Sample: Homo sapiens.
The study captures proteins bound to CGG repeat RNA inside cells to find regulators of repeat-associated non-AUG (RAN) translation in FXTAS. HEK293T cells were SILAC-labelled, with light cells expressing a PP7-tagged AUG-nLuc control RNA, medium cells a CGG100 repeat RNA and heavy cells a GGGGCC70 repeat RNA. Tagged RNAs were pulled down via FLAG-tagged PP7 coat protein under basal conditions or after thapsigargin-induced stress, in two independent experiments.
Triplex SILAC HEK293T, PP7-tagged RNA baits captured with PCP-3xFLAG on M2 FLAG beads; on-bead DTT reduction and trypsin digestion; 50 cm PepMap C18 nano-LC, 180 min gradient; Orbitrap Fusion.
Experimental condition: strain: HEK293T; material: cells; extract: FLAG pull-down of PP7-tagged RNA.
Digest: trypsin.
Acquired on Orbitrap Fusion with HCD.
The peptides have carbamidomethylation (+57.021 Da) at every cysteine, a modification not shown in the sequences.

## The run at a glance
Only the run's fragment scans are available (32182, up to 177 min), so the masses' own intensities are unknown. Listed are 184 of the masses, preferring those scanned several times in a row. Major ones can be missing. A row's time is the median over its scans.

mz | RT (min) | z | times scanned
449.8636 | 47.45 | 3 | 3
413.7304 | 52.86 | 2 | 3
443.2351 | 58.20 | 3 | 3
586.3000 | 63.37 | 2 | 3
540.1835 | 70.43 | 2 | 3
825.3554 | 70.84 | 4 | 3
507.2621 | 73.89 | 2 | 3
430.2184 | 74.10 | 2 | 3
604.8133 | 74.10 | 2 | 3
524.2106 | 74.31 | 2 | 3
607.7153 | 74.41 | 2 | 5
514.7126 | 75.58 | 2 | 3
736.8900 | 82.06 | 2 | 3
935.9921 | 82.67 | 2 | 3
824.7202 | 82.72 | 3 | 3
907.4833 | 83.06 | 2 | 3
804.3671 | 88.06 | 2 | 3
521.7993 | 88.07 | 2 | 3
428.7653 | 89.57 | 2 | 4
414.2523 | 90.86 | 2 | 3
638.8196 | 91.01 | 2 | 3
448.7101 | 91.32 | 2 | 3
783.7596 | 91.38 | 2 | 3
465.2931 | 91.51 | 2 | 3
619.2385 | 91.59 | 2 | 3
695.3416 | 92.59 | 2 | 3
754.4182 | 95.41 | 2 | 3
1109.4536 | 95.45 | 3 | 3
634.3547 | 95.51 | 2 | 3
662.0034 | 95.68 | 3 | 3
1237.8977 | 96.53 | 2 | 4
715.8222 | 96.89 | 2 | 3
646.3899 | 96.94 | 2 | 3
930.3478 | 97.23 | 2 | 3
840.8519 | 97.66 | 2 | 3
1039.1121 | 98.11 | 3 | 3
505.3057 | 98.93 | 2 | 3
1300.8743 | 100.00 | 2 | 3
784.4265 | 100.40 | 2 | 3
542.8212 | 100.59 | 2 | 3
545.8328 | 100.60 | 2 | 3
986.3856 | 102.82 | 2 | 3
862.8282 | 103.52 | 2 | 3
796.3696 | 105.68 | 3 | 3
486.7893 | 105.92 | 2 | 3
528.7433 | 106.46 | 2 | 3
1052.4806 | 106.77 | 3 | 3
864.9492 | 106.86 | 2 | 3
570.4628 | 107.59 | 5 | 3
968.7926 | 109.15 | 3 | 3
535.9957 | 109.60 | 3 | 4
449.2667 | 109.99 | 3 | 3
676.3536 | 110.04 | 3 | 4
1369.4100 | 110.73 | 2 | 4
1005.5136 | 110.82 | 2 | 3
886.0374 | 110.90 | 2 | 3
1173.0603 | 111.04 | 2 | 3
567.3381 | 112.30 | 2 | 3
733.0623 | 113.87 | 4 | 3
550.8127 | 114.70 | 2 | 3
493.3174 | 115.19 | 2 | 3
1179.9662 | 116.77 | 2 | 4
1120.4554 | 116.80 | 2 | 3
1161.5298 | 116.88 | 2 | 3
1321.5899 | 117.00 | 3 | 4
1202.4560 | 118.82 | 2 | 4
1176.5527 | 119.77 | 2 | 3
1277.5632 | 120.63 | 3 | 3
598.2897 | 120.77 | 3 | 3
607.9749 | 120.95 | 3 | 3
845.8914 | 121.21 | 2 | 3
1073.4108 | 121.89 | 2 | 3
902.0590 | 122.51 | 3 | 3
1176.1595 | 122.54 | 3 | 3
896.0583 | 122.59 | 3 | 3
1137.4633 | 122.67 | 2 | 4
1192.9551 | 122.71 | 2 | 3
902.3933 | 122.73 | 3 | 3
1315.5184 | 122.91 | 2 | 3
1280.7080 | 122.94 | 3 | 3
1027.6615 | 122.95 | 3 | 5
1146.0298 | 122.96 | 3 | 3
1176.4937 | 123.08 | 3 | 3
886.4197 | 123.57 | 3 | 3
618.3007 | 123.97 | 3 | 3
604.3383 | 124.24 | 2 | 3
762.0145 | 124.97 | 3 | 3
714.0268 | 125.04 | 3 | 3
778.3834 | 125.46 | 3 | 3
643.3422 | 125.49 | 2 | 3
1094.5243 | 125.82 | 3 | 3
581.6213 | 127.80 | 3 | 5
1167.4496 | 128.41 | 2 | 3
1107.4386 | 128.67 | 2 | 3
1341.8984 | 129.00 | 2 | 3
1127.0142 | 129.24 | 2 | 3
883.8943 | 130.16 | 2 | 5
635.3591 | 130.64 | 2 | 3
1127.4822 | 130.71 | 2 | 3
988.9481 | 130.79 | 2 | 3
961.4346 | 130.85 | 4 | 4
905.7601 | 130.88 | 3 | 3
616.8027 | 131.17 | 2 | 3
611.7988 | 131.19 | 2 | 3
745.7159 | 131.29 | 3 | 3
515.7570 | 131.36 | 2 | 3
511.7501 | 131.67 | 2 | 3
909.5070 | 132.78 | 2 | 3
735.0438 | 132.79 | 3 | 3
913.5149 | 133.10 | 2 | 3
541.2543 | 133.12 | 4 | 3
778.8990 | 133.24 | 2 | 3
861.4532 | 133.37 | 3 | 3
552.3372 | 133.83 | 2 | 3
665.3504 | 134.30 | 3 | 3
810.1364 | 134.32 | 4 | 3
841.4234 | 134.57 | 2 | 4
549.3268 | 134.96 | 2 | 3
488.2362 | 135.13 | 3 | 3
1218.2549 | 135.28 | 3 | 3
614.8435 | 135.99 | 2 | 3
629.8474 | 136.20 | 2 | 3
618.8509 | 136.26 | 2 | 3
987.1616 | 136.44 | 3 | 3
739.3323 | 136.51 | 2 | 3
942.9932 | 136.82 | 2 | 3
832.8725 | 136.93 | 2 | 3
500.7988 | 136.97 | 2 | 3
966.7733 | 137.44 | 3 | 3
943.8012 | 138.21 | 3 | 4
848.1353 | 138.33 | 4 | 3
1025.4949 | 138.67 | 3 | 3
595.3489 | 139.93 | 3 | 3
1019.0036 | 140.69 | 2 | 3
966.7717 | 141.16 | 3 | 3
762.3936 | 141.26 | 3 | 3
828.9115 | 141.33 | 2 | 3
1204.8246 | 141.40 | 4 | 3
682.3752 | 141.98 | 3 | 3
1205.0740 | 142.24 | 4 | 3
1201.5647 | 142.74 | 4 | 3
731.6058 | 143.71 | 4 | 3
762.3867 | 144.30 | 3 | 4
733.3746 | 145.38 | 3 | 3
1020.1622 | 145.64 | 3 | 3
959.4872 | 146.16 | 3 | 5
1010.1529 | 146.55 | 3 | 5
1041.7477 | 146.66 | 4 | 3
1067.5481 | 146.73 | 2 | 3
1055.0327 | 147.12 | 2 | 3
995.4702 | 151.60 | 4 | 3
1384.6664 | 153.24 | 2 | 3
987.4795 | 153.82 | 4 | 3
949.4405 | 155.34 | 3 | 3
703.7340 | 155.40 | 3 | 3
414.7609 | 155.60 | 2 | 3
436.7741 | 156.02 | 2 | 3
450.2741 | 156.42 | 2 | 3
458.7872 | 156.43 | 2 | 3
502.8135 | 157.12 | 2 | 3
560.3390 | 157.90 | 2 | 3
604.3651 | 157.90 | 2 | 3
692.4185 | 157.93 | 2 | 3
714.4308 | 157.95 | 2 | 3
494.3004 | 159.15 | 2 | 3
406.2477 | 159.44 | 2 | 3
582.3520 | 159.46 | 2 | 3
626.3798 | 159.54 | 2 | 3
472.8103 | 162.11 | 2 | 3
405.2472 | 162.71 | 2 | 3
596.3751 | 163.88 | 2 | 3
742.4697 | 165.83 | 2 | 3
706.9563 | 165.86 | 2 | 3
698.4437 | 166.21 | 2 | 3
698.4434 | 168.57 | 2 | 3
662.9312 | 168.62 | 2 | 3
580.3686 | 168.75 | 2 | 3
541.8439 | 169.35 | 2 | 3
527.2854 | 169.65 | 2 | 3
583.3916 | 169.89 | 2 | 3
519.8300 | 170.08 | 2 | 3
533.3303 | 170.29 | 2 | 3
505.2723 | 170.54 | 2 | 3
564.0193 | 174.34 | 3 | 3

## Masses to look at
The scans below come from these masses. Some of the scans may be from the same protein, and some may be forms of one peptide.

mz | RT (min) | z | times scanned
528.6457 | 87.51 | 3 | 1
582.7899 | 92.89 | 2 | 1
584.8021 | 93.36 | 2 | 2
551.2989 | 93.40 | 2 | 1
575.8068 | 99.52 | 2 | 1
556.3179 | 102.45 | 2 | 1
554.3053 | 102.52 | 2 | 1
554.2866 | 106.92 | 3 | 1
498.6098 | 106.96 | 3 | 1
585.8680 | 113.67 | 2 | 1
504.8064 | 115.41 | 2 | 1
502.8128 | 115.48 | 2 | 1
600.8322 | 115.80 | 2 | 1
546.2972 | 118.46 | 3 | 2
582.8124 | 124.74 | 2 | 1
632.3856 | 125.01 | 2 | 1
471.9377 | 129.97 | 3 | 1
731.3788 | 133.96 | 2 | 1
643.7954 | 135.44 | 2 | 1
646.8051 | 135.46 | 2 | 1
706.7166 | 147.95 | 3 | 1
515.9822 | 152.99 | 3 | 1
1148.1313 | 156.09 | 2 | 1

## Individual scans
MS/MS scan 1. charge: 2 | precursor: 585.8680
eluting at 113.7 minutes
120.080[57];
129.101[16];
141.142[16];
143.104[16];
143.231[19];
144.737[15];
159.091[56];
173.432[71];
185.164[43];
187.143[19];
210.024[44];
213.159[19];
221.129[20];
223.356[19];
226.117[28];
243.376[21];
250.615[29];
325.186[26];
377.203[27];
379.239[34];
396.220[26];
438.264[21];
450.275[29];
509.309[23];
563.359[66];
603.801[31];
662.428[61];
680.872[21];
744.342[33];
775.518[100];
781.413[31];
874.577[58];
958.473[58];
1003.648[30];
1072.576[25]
First choice: APQVLVLAPTR[Label:13C(6)]
How sure: 0.99
Alternatives: none
Peak annotations:
325.186,int PQV
379.239,y3
396.220,b4
450.275,y4
509.309,b5
563.359,y5
662.428,y6
775.518,y7
874.577,y8

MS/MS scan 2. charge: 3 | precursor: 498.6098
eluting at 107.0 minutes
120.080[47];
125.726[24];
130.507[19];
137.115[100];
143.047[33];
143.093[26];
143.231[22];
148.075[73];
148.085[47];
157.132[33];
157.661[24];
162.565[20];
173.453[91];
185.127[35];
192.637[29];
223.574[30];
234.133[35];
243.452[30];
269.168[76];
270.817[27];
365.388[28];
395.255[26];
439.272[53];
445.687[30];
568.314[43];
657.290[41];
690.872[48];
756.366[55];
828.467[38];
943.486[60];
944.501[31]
First choice: IATEK[Label:13C(6)15N(2)]DFLEAVNK[Label:13C(6)15N(2)]
How sure: 0.99
Alternatives: none
Peak annotations:
120.080,F immonium
137.115,y1-18
157.132,a2
185.127,b2
269.168,y2
439.272,y4
568.314,y5
690.872,y12^2+
828.467,y7
943.486,y8

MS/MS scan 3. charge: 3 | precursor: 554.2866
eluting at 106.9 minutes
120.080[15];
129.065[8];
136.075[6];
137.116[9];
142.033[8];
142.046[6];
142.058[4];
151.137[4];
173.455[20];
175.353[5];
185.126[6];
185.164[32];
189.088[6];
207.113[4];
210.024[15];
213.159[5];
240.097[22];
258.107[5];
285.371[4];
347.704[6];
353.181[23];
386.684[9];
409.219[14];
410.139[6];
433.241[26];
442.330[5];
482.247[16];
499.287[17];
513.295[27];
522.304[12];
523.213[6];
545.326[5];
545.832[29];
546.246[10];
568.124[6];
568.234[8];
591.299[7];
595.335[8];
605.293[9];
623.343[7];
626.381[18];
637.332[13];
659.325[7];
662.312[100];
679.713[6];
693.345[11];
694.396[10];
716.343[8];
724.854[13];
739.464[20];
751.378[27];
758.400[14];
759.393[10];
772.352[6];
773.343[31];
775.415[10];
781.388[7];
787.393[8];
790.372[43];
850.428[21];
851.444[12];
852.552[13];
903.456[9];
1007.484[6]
First choice: VIK[Label:13C(6)15N(2)]DFM[Oxidation]IQGGDFTR[Label:13C(6)15N(4)]
How sure: 0.99
Alternatives: none
Peak annotations:
120.080,F immonium
185.126,y1
185.164,a2
213.159,b2
386.684,y7-18^2+
410.139,int DFM[Oxidation]
433.241,y3
546.246,int K[Label:13C(6)15N(2)]DFM[Oxidation]
605.293,y5
662.312,y6
694.396,b6-64
716.343,y12-17^2+
724.854,y12^2+
758.400,b6
772.352,y7-18
773.343,y7-17
781.388,y13^2+
790.372,y7
903.456,y8

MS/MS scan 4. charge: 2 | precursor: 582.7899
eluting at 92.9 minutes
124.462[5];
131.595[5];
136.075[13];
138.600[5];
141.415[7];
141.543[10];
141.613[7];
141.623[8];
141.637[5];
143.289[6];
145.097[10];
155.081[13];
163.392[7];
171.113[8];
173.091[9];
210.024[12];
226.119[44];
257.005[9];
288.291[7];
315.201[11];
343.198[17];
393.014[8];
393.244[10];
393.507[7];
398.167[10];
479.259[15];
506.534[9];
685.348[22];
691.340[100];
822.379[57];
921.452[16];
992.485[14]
First choice: ATAVMPDGQFK
How sure: 0.99
Alternatives: none
Peak annotations:
145.097,a2
155.081,b2-18
171.113,int AV
173.091,b2
226.119,b3-18
315.201,a4
343.198,b4
398.167,int PDGQ
479.259,y4
691.340,y6
822.379,y7
921.452,y8
992.485,y9

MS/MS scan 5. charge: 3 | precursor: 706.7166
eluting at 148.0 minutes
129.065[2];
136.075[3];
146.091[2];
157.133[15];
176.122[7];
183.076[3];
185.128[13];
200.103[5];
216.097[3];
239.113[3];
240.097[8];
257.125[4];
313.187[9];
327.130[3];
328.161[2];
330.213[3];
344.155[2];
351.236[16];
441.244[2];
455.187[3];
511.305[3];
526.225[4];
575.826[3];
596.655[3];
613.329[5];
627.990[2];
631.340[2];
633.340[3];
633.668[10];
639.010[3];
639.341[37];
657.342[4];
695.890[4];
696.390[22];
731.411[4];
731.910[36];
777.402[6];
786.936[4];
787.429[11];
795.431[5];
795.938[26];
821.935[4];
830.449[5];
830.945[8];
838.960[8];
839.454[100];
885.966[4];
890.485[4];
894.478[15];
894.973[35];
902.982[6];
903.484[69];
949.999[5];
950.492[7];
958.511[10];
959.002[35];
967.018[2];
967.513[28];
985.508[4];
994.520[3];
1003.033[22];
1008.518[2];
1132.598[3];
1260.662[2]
First choice: LAQQSQALQELISELDR[Label:13C(6)15N(4)]R[Label:13C(6)15N(4)]
How sure: 0.99
Alternatives: none
Peak annotations:
157.133,a2
176.122,y2^2+
185.128,b2
200.103,int AQ
216.097,int QS
257.125,int QQ
313.187,b3
328.161,int AQQ
344.155,int QQS
351.236,y2
441.244,b4
575.826,y9^2+
631.340,y10-17^2+
696.390,y11^2+
731.910,y12^2+
786.936,y13-18^2+
787.429,y13-17^2+
795.938,y13^2+
830.449,y14-18^2+
830.945,y14-17^2+
839.454,y14^2+
894.478,y15-18^2+
894.973,y15-17^2+
903.484,y15^2+
958.511,b17-18^2+
959.002,b17-17^2+
967.513,b17^2+
994.520,y17-17^2+
1003.033,y17^2+

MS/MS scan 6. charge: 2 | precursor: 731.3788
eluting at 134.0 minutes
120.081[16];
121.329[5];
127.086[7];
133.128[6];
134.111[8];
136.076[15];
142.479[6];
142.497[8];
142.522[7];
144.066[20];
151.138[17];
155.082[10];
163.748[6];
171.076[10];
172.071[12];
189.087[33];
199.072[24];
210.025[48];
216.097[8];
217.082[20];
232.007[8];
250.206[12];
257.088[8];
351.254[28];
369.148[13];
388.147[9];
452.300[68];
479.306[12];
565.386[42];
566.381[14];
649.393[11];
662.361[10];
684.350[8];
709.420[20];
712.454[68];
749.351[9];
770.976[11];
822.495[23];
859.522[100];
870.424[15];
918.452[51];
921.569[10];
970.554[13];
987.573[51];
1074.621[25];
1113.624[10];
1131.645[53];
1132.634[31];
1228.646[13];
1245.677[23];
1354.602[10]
First choice: DTNGSQFFITTVK[Label:2H(4)]
How sure: 0.99
Alternatives: none
Peak annotations:
120.081,F immonium
133.128,y1-18
134.111,y1-17
151.138,y1
172.071,int NG
189.087,a2
199.072,b2-18
216.097,int TN
217.082,b2
250.206,y2
351.254,y3
388.147,b4
452.300,y4
565.386,y5
712.454,y6
859.522,y7
970.554,y8-17
987.573,y8
1074.621,y9
1113.624,y10-18
1131.645,y10
1228.646,y11-17
1245.677,y11

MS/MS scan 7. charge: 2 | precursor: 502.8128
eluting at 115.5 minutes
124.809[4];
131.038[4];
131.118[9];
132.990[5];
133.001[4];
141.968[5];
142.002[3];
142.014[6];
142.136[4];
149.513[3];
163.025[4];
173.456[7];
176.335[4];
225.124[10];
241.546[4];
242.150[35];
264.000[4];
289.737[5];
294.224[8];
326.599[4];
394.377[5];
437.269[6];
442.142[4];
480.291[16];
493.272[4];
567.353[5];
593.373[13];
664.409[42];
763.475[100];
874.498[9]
First choice: LQVALGELR[Label:13C(6)]
How sure: 0.99
Alternatives: none
Peak annotations:
225.124,b2-17
242.150,b2
294.224,y2
437.269,y8-18^2+
480.291,y4
593.373,y5
664.409,y6
763.475,y7
874.498,y8-17

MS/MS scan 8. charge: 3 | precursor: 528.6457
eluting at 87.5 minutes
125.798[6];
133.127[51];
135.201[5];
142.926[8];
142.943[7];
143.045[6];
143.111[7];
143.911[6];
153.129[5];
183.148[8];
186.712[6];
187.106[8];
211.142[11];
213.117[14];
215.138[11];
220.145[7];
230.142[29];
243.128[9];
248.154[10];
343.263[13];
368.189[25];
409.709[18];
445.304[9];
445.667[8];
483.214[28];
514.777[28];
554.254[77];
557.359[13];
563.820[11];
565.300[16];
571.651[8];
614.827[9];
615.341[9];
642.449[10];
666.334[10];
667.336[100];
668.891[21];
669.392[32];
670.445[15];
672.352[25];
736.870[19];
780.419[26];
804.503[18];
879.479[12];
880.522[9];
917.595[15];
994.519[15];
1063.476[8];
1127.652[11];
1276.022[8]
First choice: DK[Label:2H(4)]PLK[Label:2H(4)]DVIIADCGK[Label:2H(4)]
How sure: 0.99
Alternatives: none
Peak annotations:
133.127,y1-18
183.148,int PL-28
211.142,int PL
230.142,b2-18
248.154,b2
343.263,int K[Label:2H(4)]PL
368.189,y3
483.214,y4
554.254,y5
557.359,int PLK[Label:2H(4)]DV
563.820,y10^2+
667.336,y6
668.891,y12^2+
669.392,y12^2+ M+1
670.445,int PLK[Label:2H(4)]DVI
780.419,y7
804.503,b7
879.479,y8
917.595,b8
994.519,y9

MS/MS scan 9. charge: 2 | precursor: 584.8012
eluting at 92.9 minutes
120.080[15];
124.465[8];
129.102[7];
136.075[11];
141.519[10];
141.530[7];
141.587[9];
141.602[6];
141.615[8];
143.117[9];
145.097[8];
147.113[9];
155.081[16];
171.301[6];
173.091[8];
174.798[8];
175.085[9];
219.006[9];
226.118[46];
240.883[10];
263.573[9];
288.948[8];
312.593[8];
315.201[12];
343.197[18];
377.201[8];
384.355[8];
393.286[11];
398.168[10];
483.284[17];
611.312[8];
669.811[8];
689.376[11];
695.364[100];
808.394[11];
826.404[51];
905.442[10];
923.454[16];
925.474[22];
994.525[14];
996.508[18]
Compared with scan 4, this peptide measures about 4.02 Da heavier. Recurring here: scan 4's b2 and b4. Shifted by that mass: that scan's y4 to 483.284, y6 to 695.364, y7 to 826.404, y8 to 925.474, y9 to 996.508.
First choice: ATAVMPDGQFK[Label:2H(4)]
How sure: 0.99
Alternatives: none
Peak annotations:
120.080,F immonium
145.097,a2
155.081,b2-18
173.091,b2
226.118,b3-18
315.201,a4
343.197,b4
398.168,int PDGQ
483.284,y4
695.364,y6
808.394,y7-18
826.404,y7
925.474,y8
996.508,y9

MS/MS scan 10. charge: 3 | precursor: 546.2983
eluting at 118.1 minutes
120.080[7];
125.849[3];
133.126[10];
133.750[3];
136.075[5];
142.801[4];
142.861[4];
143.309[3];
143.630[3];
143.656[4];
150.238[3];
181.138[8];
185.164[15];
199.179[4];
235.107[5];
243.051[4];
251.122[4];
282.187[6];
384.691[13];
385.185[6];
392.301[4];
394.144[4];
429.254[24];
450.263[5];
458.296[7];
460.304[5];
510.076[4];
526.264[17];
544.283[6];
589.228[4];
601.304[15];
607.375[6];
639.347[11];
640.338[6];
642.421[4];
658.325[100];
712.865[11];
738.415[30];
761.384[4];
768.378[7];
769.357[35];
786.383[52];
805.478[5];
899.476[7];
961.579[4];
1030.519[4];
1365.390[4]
First choice: VIK[Label:2H(4)]DFMIQGGDFTR[Label:13C(6)]
How sure: 0.99
Alternatives: none
Peak annotations:
120.080,F immonium
181.138,y1
185.164,a2
282.187,y2
384.691,y7-18^2+
385.185,y7-17^2+
394.144,int DFM
429.254,y3
460.304,b4
526.264,int K[Label:2H(4)]DFM
544.283,y4
601.304,y5
607.375,b5
658.325,y6
712.865,y12^2+
738.415,b6
768.378,y7-18
769.357,y7-17
786.383,y7
899.476,y8

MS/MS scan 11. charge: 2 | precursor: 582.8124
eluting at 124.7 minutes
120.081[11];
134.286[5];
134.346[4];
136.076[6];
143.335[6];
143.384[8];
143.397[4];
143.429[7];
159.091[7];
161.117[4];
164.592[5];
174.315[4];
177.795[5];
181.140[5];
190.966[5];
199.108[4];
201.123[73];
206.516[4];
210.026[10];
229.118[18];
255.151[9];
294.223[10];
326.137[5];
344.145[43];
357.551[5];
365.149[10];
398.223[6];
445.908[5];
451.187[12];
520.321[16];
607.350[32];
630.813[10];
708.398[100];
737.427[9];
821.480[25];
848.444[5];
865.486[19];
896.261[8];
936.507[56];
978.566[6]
First choice: DLDITSPELR[Label:13C(6)]
How sure: 0.99
Alternatives: none
Peak annotations:
181.140,y1
201.123,a2
229.118,b2
294.223,y2
326.137,b3-18
344.145,b3
520.321,y4
607.350,y5
708.398,y6
821.480,y7
936.507,y8

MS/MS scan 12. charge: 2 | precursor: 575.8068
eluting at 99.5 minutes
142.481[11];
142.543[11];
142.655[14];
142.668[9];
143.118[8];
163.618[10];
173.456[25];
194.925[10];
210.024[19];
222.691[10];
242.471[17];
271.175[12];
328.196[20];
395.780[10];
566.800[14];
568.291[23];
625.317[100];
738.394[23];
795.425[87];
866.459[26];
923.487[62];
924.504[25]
First choice: GGIGAGLGGGLCR[Label:13C(6)]
How sure: 0.99
Alternatives: none
Peak annotations:
566.800,parent-18^2+
568.291,y5
625.317,y6
738.394,y7
795.425,y8
866.459,y9
923.487,y10

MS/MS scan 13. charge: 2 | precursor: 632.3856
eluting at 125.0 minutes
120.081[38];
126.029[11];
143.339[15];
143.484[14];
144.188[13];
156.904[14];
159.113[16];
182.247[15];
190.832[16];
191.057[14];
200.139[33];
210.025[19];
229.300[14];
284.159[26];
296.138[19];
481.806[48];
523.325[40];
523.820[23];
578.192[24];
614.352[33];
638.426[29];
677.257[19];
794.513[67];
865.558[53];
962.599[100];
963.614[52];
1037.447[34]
First choice: LSTPAGVQVILR[Label:13C(6)15N(4)]
How sure: 0.90
Alternatives: none
Peak annotations:
284.159,b3-18
481.806,y9^2+
523.325,y10-18^2+
523.820,y10-17^2+
638.426,y5
794.513,y7
865.558,y8
962.599,y9

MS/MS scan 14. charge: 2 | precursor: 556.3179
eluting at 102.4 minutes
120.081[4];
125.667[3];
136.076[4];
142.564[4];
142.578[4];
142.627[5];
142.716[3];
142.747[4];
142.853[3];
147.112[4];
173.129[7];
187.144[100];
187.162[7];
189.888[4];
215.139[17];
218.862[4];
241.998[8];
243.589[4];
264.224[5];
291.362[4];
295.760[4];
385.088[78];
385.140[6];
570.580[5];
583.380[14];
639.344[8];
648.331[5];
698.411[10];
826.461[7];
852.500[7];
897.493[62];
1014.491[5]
First choice: TIAQDYGVLK[Label:2H(4)]
How sure: 0.99
Alternatives: none
Peak annotations:
136.076,Y immonium
187.144,a2
215.139,b2
264.224,y2
583.380,y5
698.411,y6
826.461,y7
897.493,y8

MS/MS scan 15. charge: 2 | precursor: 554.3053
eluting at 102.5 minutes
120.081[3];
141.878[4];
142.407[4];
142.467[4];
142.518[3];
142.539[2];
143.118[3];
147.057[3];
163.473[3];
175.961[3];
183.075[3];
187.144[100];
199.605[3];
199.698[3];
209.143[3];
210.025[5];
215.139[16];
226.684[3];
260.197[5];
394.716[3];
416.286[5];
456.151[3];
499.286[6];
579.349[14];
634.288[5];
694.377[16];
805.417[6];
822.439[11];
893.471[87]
Against scan 14, this peptide measures about 4.03 Da lighter. The peaks in common include that scan's b2. Shifted by that mass: scan 14's y2 to 260.197, y5 to 579.349, y6 to 694.377, y7 to 822.439, y8 to 893.471.
First choice: TIAQDYGVLK
How sure: 0.99
Alternatives: none
Peak annotations:
187.144,a2
215.139,b2
260.197,y2
416.286,y4
579.349,y5
694.377,y6
822.439,y7
893.471,y8

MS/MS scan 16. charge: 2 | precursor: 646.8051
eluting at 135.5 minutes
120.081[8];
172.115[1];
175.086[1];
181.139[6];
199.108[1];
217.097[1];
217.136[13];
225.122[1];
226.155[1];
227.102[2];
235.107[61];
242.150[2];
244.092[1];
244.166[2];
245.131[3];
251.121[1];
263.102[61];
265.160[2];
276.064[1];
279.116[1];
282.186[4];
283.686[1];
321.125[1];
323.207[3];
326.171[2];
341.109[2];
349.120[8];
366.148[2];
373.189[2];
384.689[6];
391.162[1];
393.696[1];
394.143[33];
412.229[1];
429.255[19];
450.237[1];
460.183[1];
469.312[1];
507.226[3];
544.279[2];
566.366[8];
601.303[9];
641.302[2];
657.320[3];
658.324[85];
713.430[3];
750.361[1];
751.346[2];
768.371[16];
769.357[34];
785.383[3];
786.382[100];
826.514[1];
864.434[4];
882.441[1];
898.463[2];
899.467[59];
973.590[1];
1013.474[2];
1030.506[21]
Relative to scan 10, the neutral mass is about 344.28 Da lighter. The peaks in common include scan 10's y1, y2, y3, y4, y5, y6, y7 and y8. Moved by the same mass: scan 10's b5 to 263.102 (b2 here), b6 to 394.143 (b3 here).
First choice: DFMIQGGDFTR[Label:13C(6)]
How sure: 0.99
Alternatives: none
Peak annotations:
120.081,F immonium
181.139,y1
217.136,int MI-28
235.107,a2
242.150,int IQ
245.131,int MI
251.121,int FM-28
263.102,b2
265.160,y2-17
279.116,int FM
282.186,y2
366.148,a3
373.189,int MIQ
384.689,y7-18^2+
393.696,y7^2+
394.143,b3
412.229,y3-17
429.255,y3
450.237,y8^2+
507.226,b4
544.279,y4
601.303,y5
641.302,y6-17
658.324,y6
768.371,y7-18
769.357,y7-17
786.382,y7
882.441,y8-17
899.467,y8
1013.474,y9-17
1030.506,y9

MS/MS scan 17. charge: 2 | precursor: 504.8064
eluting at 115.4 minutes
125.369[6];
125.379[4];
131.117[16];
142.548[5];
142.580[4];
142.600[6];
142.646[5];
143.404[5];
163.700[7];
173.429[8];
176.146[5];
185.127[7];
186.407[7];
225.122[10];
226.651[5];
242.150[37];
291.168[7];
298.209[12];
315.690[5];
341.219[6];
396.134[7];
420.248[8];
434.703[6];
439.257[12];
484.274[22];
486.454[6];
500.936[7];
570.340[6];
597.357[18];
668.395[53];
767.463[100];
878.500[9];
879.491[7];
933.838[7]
Relative to scan 7, the neutral mass is about 3.99 Da heavier. The peaks in common include scan 7's b2. Moved by the same mass: scan 7's y2 to 298.209, y4 to 484.274, y5 to 597.357, y6 to 668.395, y7 to 767.463.
First choice: LQVALGELR[Label:13C(6)15N(4)]
How sure: 0.99
Alternatives: none
Peak annotations:
185.127,y1
225.122,b2-17
242.150,b2
298.209,y2
341.219,b3
439.257,y8-18^2+
484.274,y4
597.357,y5
668.395,y6
767.463,y7
878.500,y8-17

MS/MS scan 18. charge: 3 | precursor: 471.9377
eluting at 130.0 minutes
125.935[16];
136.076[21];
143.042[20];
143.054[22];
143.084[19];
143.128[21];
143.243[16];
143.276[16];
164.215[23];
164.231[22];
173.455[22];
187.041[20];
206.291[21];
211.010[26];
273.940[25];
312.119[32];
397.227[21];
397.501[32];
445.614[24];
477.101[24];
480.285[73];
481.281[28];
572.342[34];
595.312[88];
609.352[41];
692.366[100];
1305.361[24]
First choice: K[Label:2H(4)]IEFSLPDLEGR[Label:13C(6)]
How sure: 0.70
Alternatives: none
Peak annotations:
480.285,y4
595.312,y5
609.352,b5
692.366,y6

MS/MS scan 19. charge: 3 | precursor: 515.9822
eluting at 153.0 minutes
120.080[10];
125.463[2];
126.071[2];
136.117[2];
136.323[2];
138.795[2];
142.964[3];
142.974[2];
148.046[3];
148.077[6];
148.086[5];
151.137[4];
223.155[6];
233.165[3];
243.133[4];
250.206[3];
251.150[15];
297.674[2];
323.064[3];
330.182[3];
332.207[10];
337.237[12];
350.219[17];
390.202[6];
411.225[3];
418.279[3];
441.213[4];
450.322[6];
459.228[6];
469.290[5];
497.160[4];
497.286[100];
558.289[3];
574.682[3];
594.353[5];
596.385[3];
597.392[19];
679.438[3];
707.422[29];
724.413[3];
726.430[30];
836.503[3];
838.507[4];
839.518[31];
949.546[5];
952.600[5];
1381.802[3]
First choice: HLVFPLLEFLSVK[Label:2H(4)]
How sure: 0.99
Alternatives: none
Peak annotations:
120.080,F immonium
151.137,y1
223.155,a2
243.133,int LE
250.206,y2
251.150,b2
297.674,b5^2+
332.207,b3-18
337.237,y3
350.219,b3
390.202,int LEF
450.322,y4
469.290,a4
497.286,b4
597.392,y5
707.422,b6
726.430,y6
839.518,y7
949.546,b8
952.600,y8

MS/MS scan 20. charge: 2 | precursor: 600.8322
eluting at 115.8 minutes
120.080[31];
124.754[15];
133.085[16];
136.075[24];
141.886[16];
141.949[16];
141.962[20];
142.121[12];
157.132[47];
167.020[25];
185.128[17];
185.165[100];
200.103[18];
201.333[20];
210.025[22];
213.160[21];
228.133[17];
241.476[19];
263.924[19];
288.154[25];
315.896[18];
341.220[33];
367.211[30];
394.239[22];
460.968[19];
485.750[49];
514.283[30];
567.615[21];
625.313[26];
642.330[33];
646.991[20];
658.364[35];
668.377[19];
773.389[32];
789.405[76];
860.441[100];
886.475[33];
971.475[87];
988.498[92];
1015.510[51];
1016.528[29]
First choice: LVQAFQFTDK[Label:2H(4)]
How sure: 0.99
Alternatives: none
Peak annotations:
120.080,F immonium
185.165,a2
200.103,int QA
213.160,b2
228.133,int VQ
341.220,b3
367.211,y3
394.239,b4-18
485.750,y8-18^2+
514.283,y4
625.313,y5-17
642.330,y5
789.405,y6
860.441,y7
971.475,y8-17
988.498,y8

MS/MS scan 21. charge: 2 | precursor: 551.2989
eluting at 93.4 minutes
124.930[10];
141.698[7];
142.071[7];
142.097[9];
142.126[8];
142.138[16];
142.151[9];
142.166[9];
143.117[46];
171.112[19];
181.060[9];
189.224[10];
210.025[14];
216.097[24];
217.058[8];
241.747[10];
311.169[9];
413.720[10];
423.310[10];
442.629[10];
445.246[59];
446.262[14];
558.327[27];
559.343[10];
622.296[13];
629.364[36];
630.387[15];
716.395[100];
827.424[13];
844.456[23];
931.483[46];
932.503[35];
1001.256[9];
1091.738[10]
First choice: GLSQSALPYR[Label:13C(6)15N(4)]
How sure: 0.99
Alternatives: none
Peak annotations:
143.117,a2
171.112,b2
216.097,int SQ
413.720,y7-18^2+
445.246,y3
558.327,y4
629.364,y5
716.395,y6
827.424,y7-17
844.456,y7
931.483,y8

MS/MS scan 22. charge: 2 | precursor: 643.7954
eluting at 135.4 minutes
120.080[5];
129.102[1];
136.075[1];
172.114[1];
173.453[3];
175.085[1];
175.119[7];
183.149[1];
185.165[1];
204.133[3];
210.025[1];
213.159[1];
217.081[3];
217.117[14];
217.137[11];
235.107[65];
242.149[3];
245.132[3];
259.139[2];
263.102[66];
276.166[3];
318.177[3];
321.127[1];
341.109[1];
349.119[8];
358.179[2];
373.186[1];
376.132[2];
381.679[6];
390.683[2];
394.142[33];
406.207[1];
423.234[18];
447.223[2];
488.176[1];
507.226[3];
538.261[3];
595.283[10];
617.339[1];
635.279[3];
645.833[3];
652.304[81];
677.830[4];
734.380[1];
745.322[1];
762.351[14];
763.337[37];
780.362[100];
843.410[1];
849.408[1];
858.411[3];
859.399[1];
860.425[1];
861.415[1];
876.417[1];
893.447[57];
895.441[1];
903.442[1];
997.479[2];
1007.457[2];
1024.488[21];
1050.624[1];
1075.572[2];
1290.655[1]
Against scan 16, the neutral mass is about 6.02 Da lighter. Shared peaks include scan 16's b2, b3 and b4. Shifted by that mass: scan 16's y1 to 175.119, y2 to 276.166, y3 to 423.234, y4 to 538.261, y5 to 595.283.
First choice: DFMIQGGDFTR
How sure: 0.99
Alternatives: none
Peak annotations:
120.080,F immonium
175.119,y1
217.137,int MI-28
235.107,a2
242.149,int IQ
245.132,int MI
259.139,y2-17
263.102,b2
276.166,y2
373.186,int MIQ
376.132,b3-18
381.679,y7-18^2+
390.683,y7^2+
394.142,b3
406.207,y3-17
423.234,y3
447.223,y8^2+
507.226,b4
538.261,y4
595.283,y5
635.279,b5
652.304,y6
762.351,y7-18
763.337,y7-17
780.362,y7
876.417,y8-17
893.447,y8
1007.457,y9-17
1024.488,y9

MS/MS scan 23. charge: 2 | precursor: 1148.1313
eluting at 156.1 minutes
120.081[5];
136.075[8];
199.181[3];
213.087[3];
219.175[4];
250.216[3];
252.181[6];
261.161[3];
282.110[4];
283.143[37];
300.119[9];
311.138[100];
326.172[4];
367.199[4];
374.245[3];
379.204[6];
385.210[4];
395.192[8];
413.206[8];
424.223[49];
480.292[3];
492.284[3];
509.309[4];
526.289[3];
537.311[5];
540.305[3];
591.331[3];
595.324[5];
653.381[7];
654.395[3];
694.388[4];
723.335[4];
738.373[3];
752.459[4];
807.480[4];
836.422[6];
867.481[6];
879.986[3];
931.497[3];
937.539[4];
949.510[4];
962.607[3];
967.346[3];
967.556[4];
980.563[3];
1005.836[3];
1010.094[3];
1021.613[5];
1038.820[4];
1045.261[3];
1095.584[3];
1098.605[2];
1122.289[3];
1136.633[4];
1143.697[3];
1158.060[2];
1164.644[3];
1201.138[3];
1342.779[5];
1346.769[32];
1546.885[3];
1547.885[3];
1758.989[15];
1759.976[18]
First choice: YFILPDSLPLDTLLVDVEPK[Label:13C(6)15N(2)]
How sure: 0.99
Alternatives: none
Peak annotations:
120.081,F immonium
136.075,Y immonium
213.087,int PD
252.181,y2
261.161,int FI
282.110,int PDS-18
283.143,a2
300.119,int PDS
311.138,b2
326.172,int LPD
374.245,int FIL
413.206,int LPDS
424.223,b3
480.292,y4
537.311,b4
540.305,int PLDTL
595.324,y5
694.388,y6
807.480,y7
836.422,b7
879.986,y16^2+
931.497,b8-18
949.510,b8
1021.613,y9
1136.633,y10
1346.769,y12
1546.885,y14
1547.885,y14 M+1
1758.989,y16

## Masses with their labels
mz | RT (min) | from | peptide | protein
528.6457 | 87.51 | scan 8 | DK[Label:2H(4)]PLK[Label:2H(4)]DVIIADCGK[Label:2H(4)] | PPIB
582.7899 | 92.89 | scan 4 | ATAVMPDGQFK | PRDX1
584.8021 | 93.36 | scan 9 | ATAVMPDGQFK[Label:2H(4)] | PRDX1
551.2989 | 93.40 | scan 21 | GLSQSALPYR[Label:13C(6)15N(4)] | RPS13
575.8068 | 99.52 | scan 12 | GGIGAGLGGGLCR[Label:13C(6)] | KCTD5
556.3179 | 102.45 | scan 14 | TIAQDYGVLK[Label:2H(4)] | PRDX1
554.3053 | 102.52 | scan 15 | TIAQDYGVLK | PRDX1
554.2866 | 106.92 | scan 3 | VIK[Label:13C(6)15N(2)]DFM[Oxidation]IQGGDFTR[Label:13C(6)15N(4)] | PPIB
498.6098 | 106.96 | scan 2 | IATEK[Label:13C(6)15N(2)]DFLEAVNK[Label:13C(6)15N(2)] | PSMC2
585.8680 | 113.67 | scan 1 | APQVLVLAPTR[Label:13C(6)] | DDX21
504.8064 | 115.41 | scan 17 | LQVALGELR[Label:13C(6)15N(4)] | TRIM21
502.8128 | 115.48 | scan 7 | LQVALGELR[Label:13C(6)] | TRIM21
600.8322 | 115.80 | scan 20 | LVQAFQFTDK[Label:2H(4)] | PRDX1
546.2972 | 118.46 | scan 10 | VIK[Label:2H(4)]DFMIQGGDFTR[Label:13C(6)] | PPIB
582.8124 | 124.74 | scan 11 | DLDITSPELR[Label:13C(6)] | TRIM21
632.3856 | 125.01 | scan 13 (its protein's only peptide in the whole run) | LSTPAGVQVILR[Label:13C(6)15N(4)] | MRPL34 (rests on one peptide)
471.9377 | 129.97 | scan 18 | K[Label:2H(4)]IEFSLPDLEGR[Label:13C(6)] (uncertain) | PSMC2, if the peptide is right
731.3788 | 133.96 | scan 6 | DTNGSQFFITTVK[Label:2H(4)] | PPIB
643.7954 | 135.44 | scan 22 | DFMIQGGDFTR | PPIB
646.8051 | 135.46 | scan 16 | DFMIQGGDFTR[Label:13C(6)] | PPIB
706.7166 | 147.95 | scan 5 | LAQQSQALQELISELDR[Label:13C(6)15N(4)]R[Label:13C(6)15N(4)] | TRIM21
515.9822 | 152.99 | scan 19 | HLVFPLLEFLSVK[Label:2H(4)] | EIF3E
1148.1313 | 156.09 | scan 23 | YFILPDSLPLDTLLVDVEPK[Label:13C(6)15N(2)] | SNRPD1

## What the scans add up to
- Scans 3, 6, 8, 10, 16 and 22: 4 peptides of Peptidyl-prolyl cis-trans isomerase B (PPIB, P23284). These scans cover residues 96-109, 146-158 and 191-204 of its 216 residues.
- Scans 4, 9, 14, 15 and 20: 3 peptides of Peroxiredoxin-1 (PRDX1, Q06830). These scans cover residues 17-27, 111-120 and 159-168 of its 199 residues.
- Scans 5, 7, 11 and 17: 3 peptides of E3 ubiquitin-protein ligase TRIM21 (TRIM21, P19474). These scans cover residues 139-147, 218-235 and 261-270 of its 475 residues.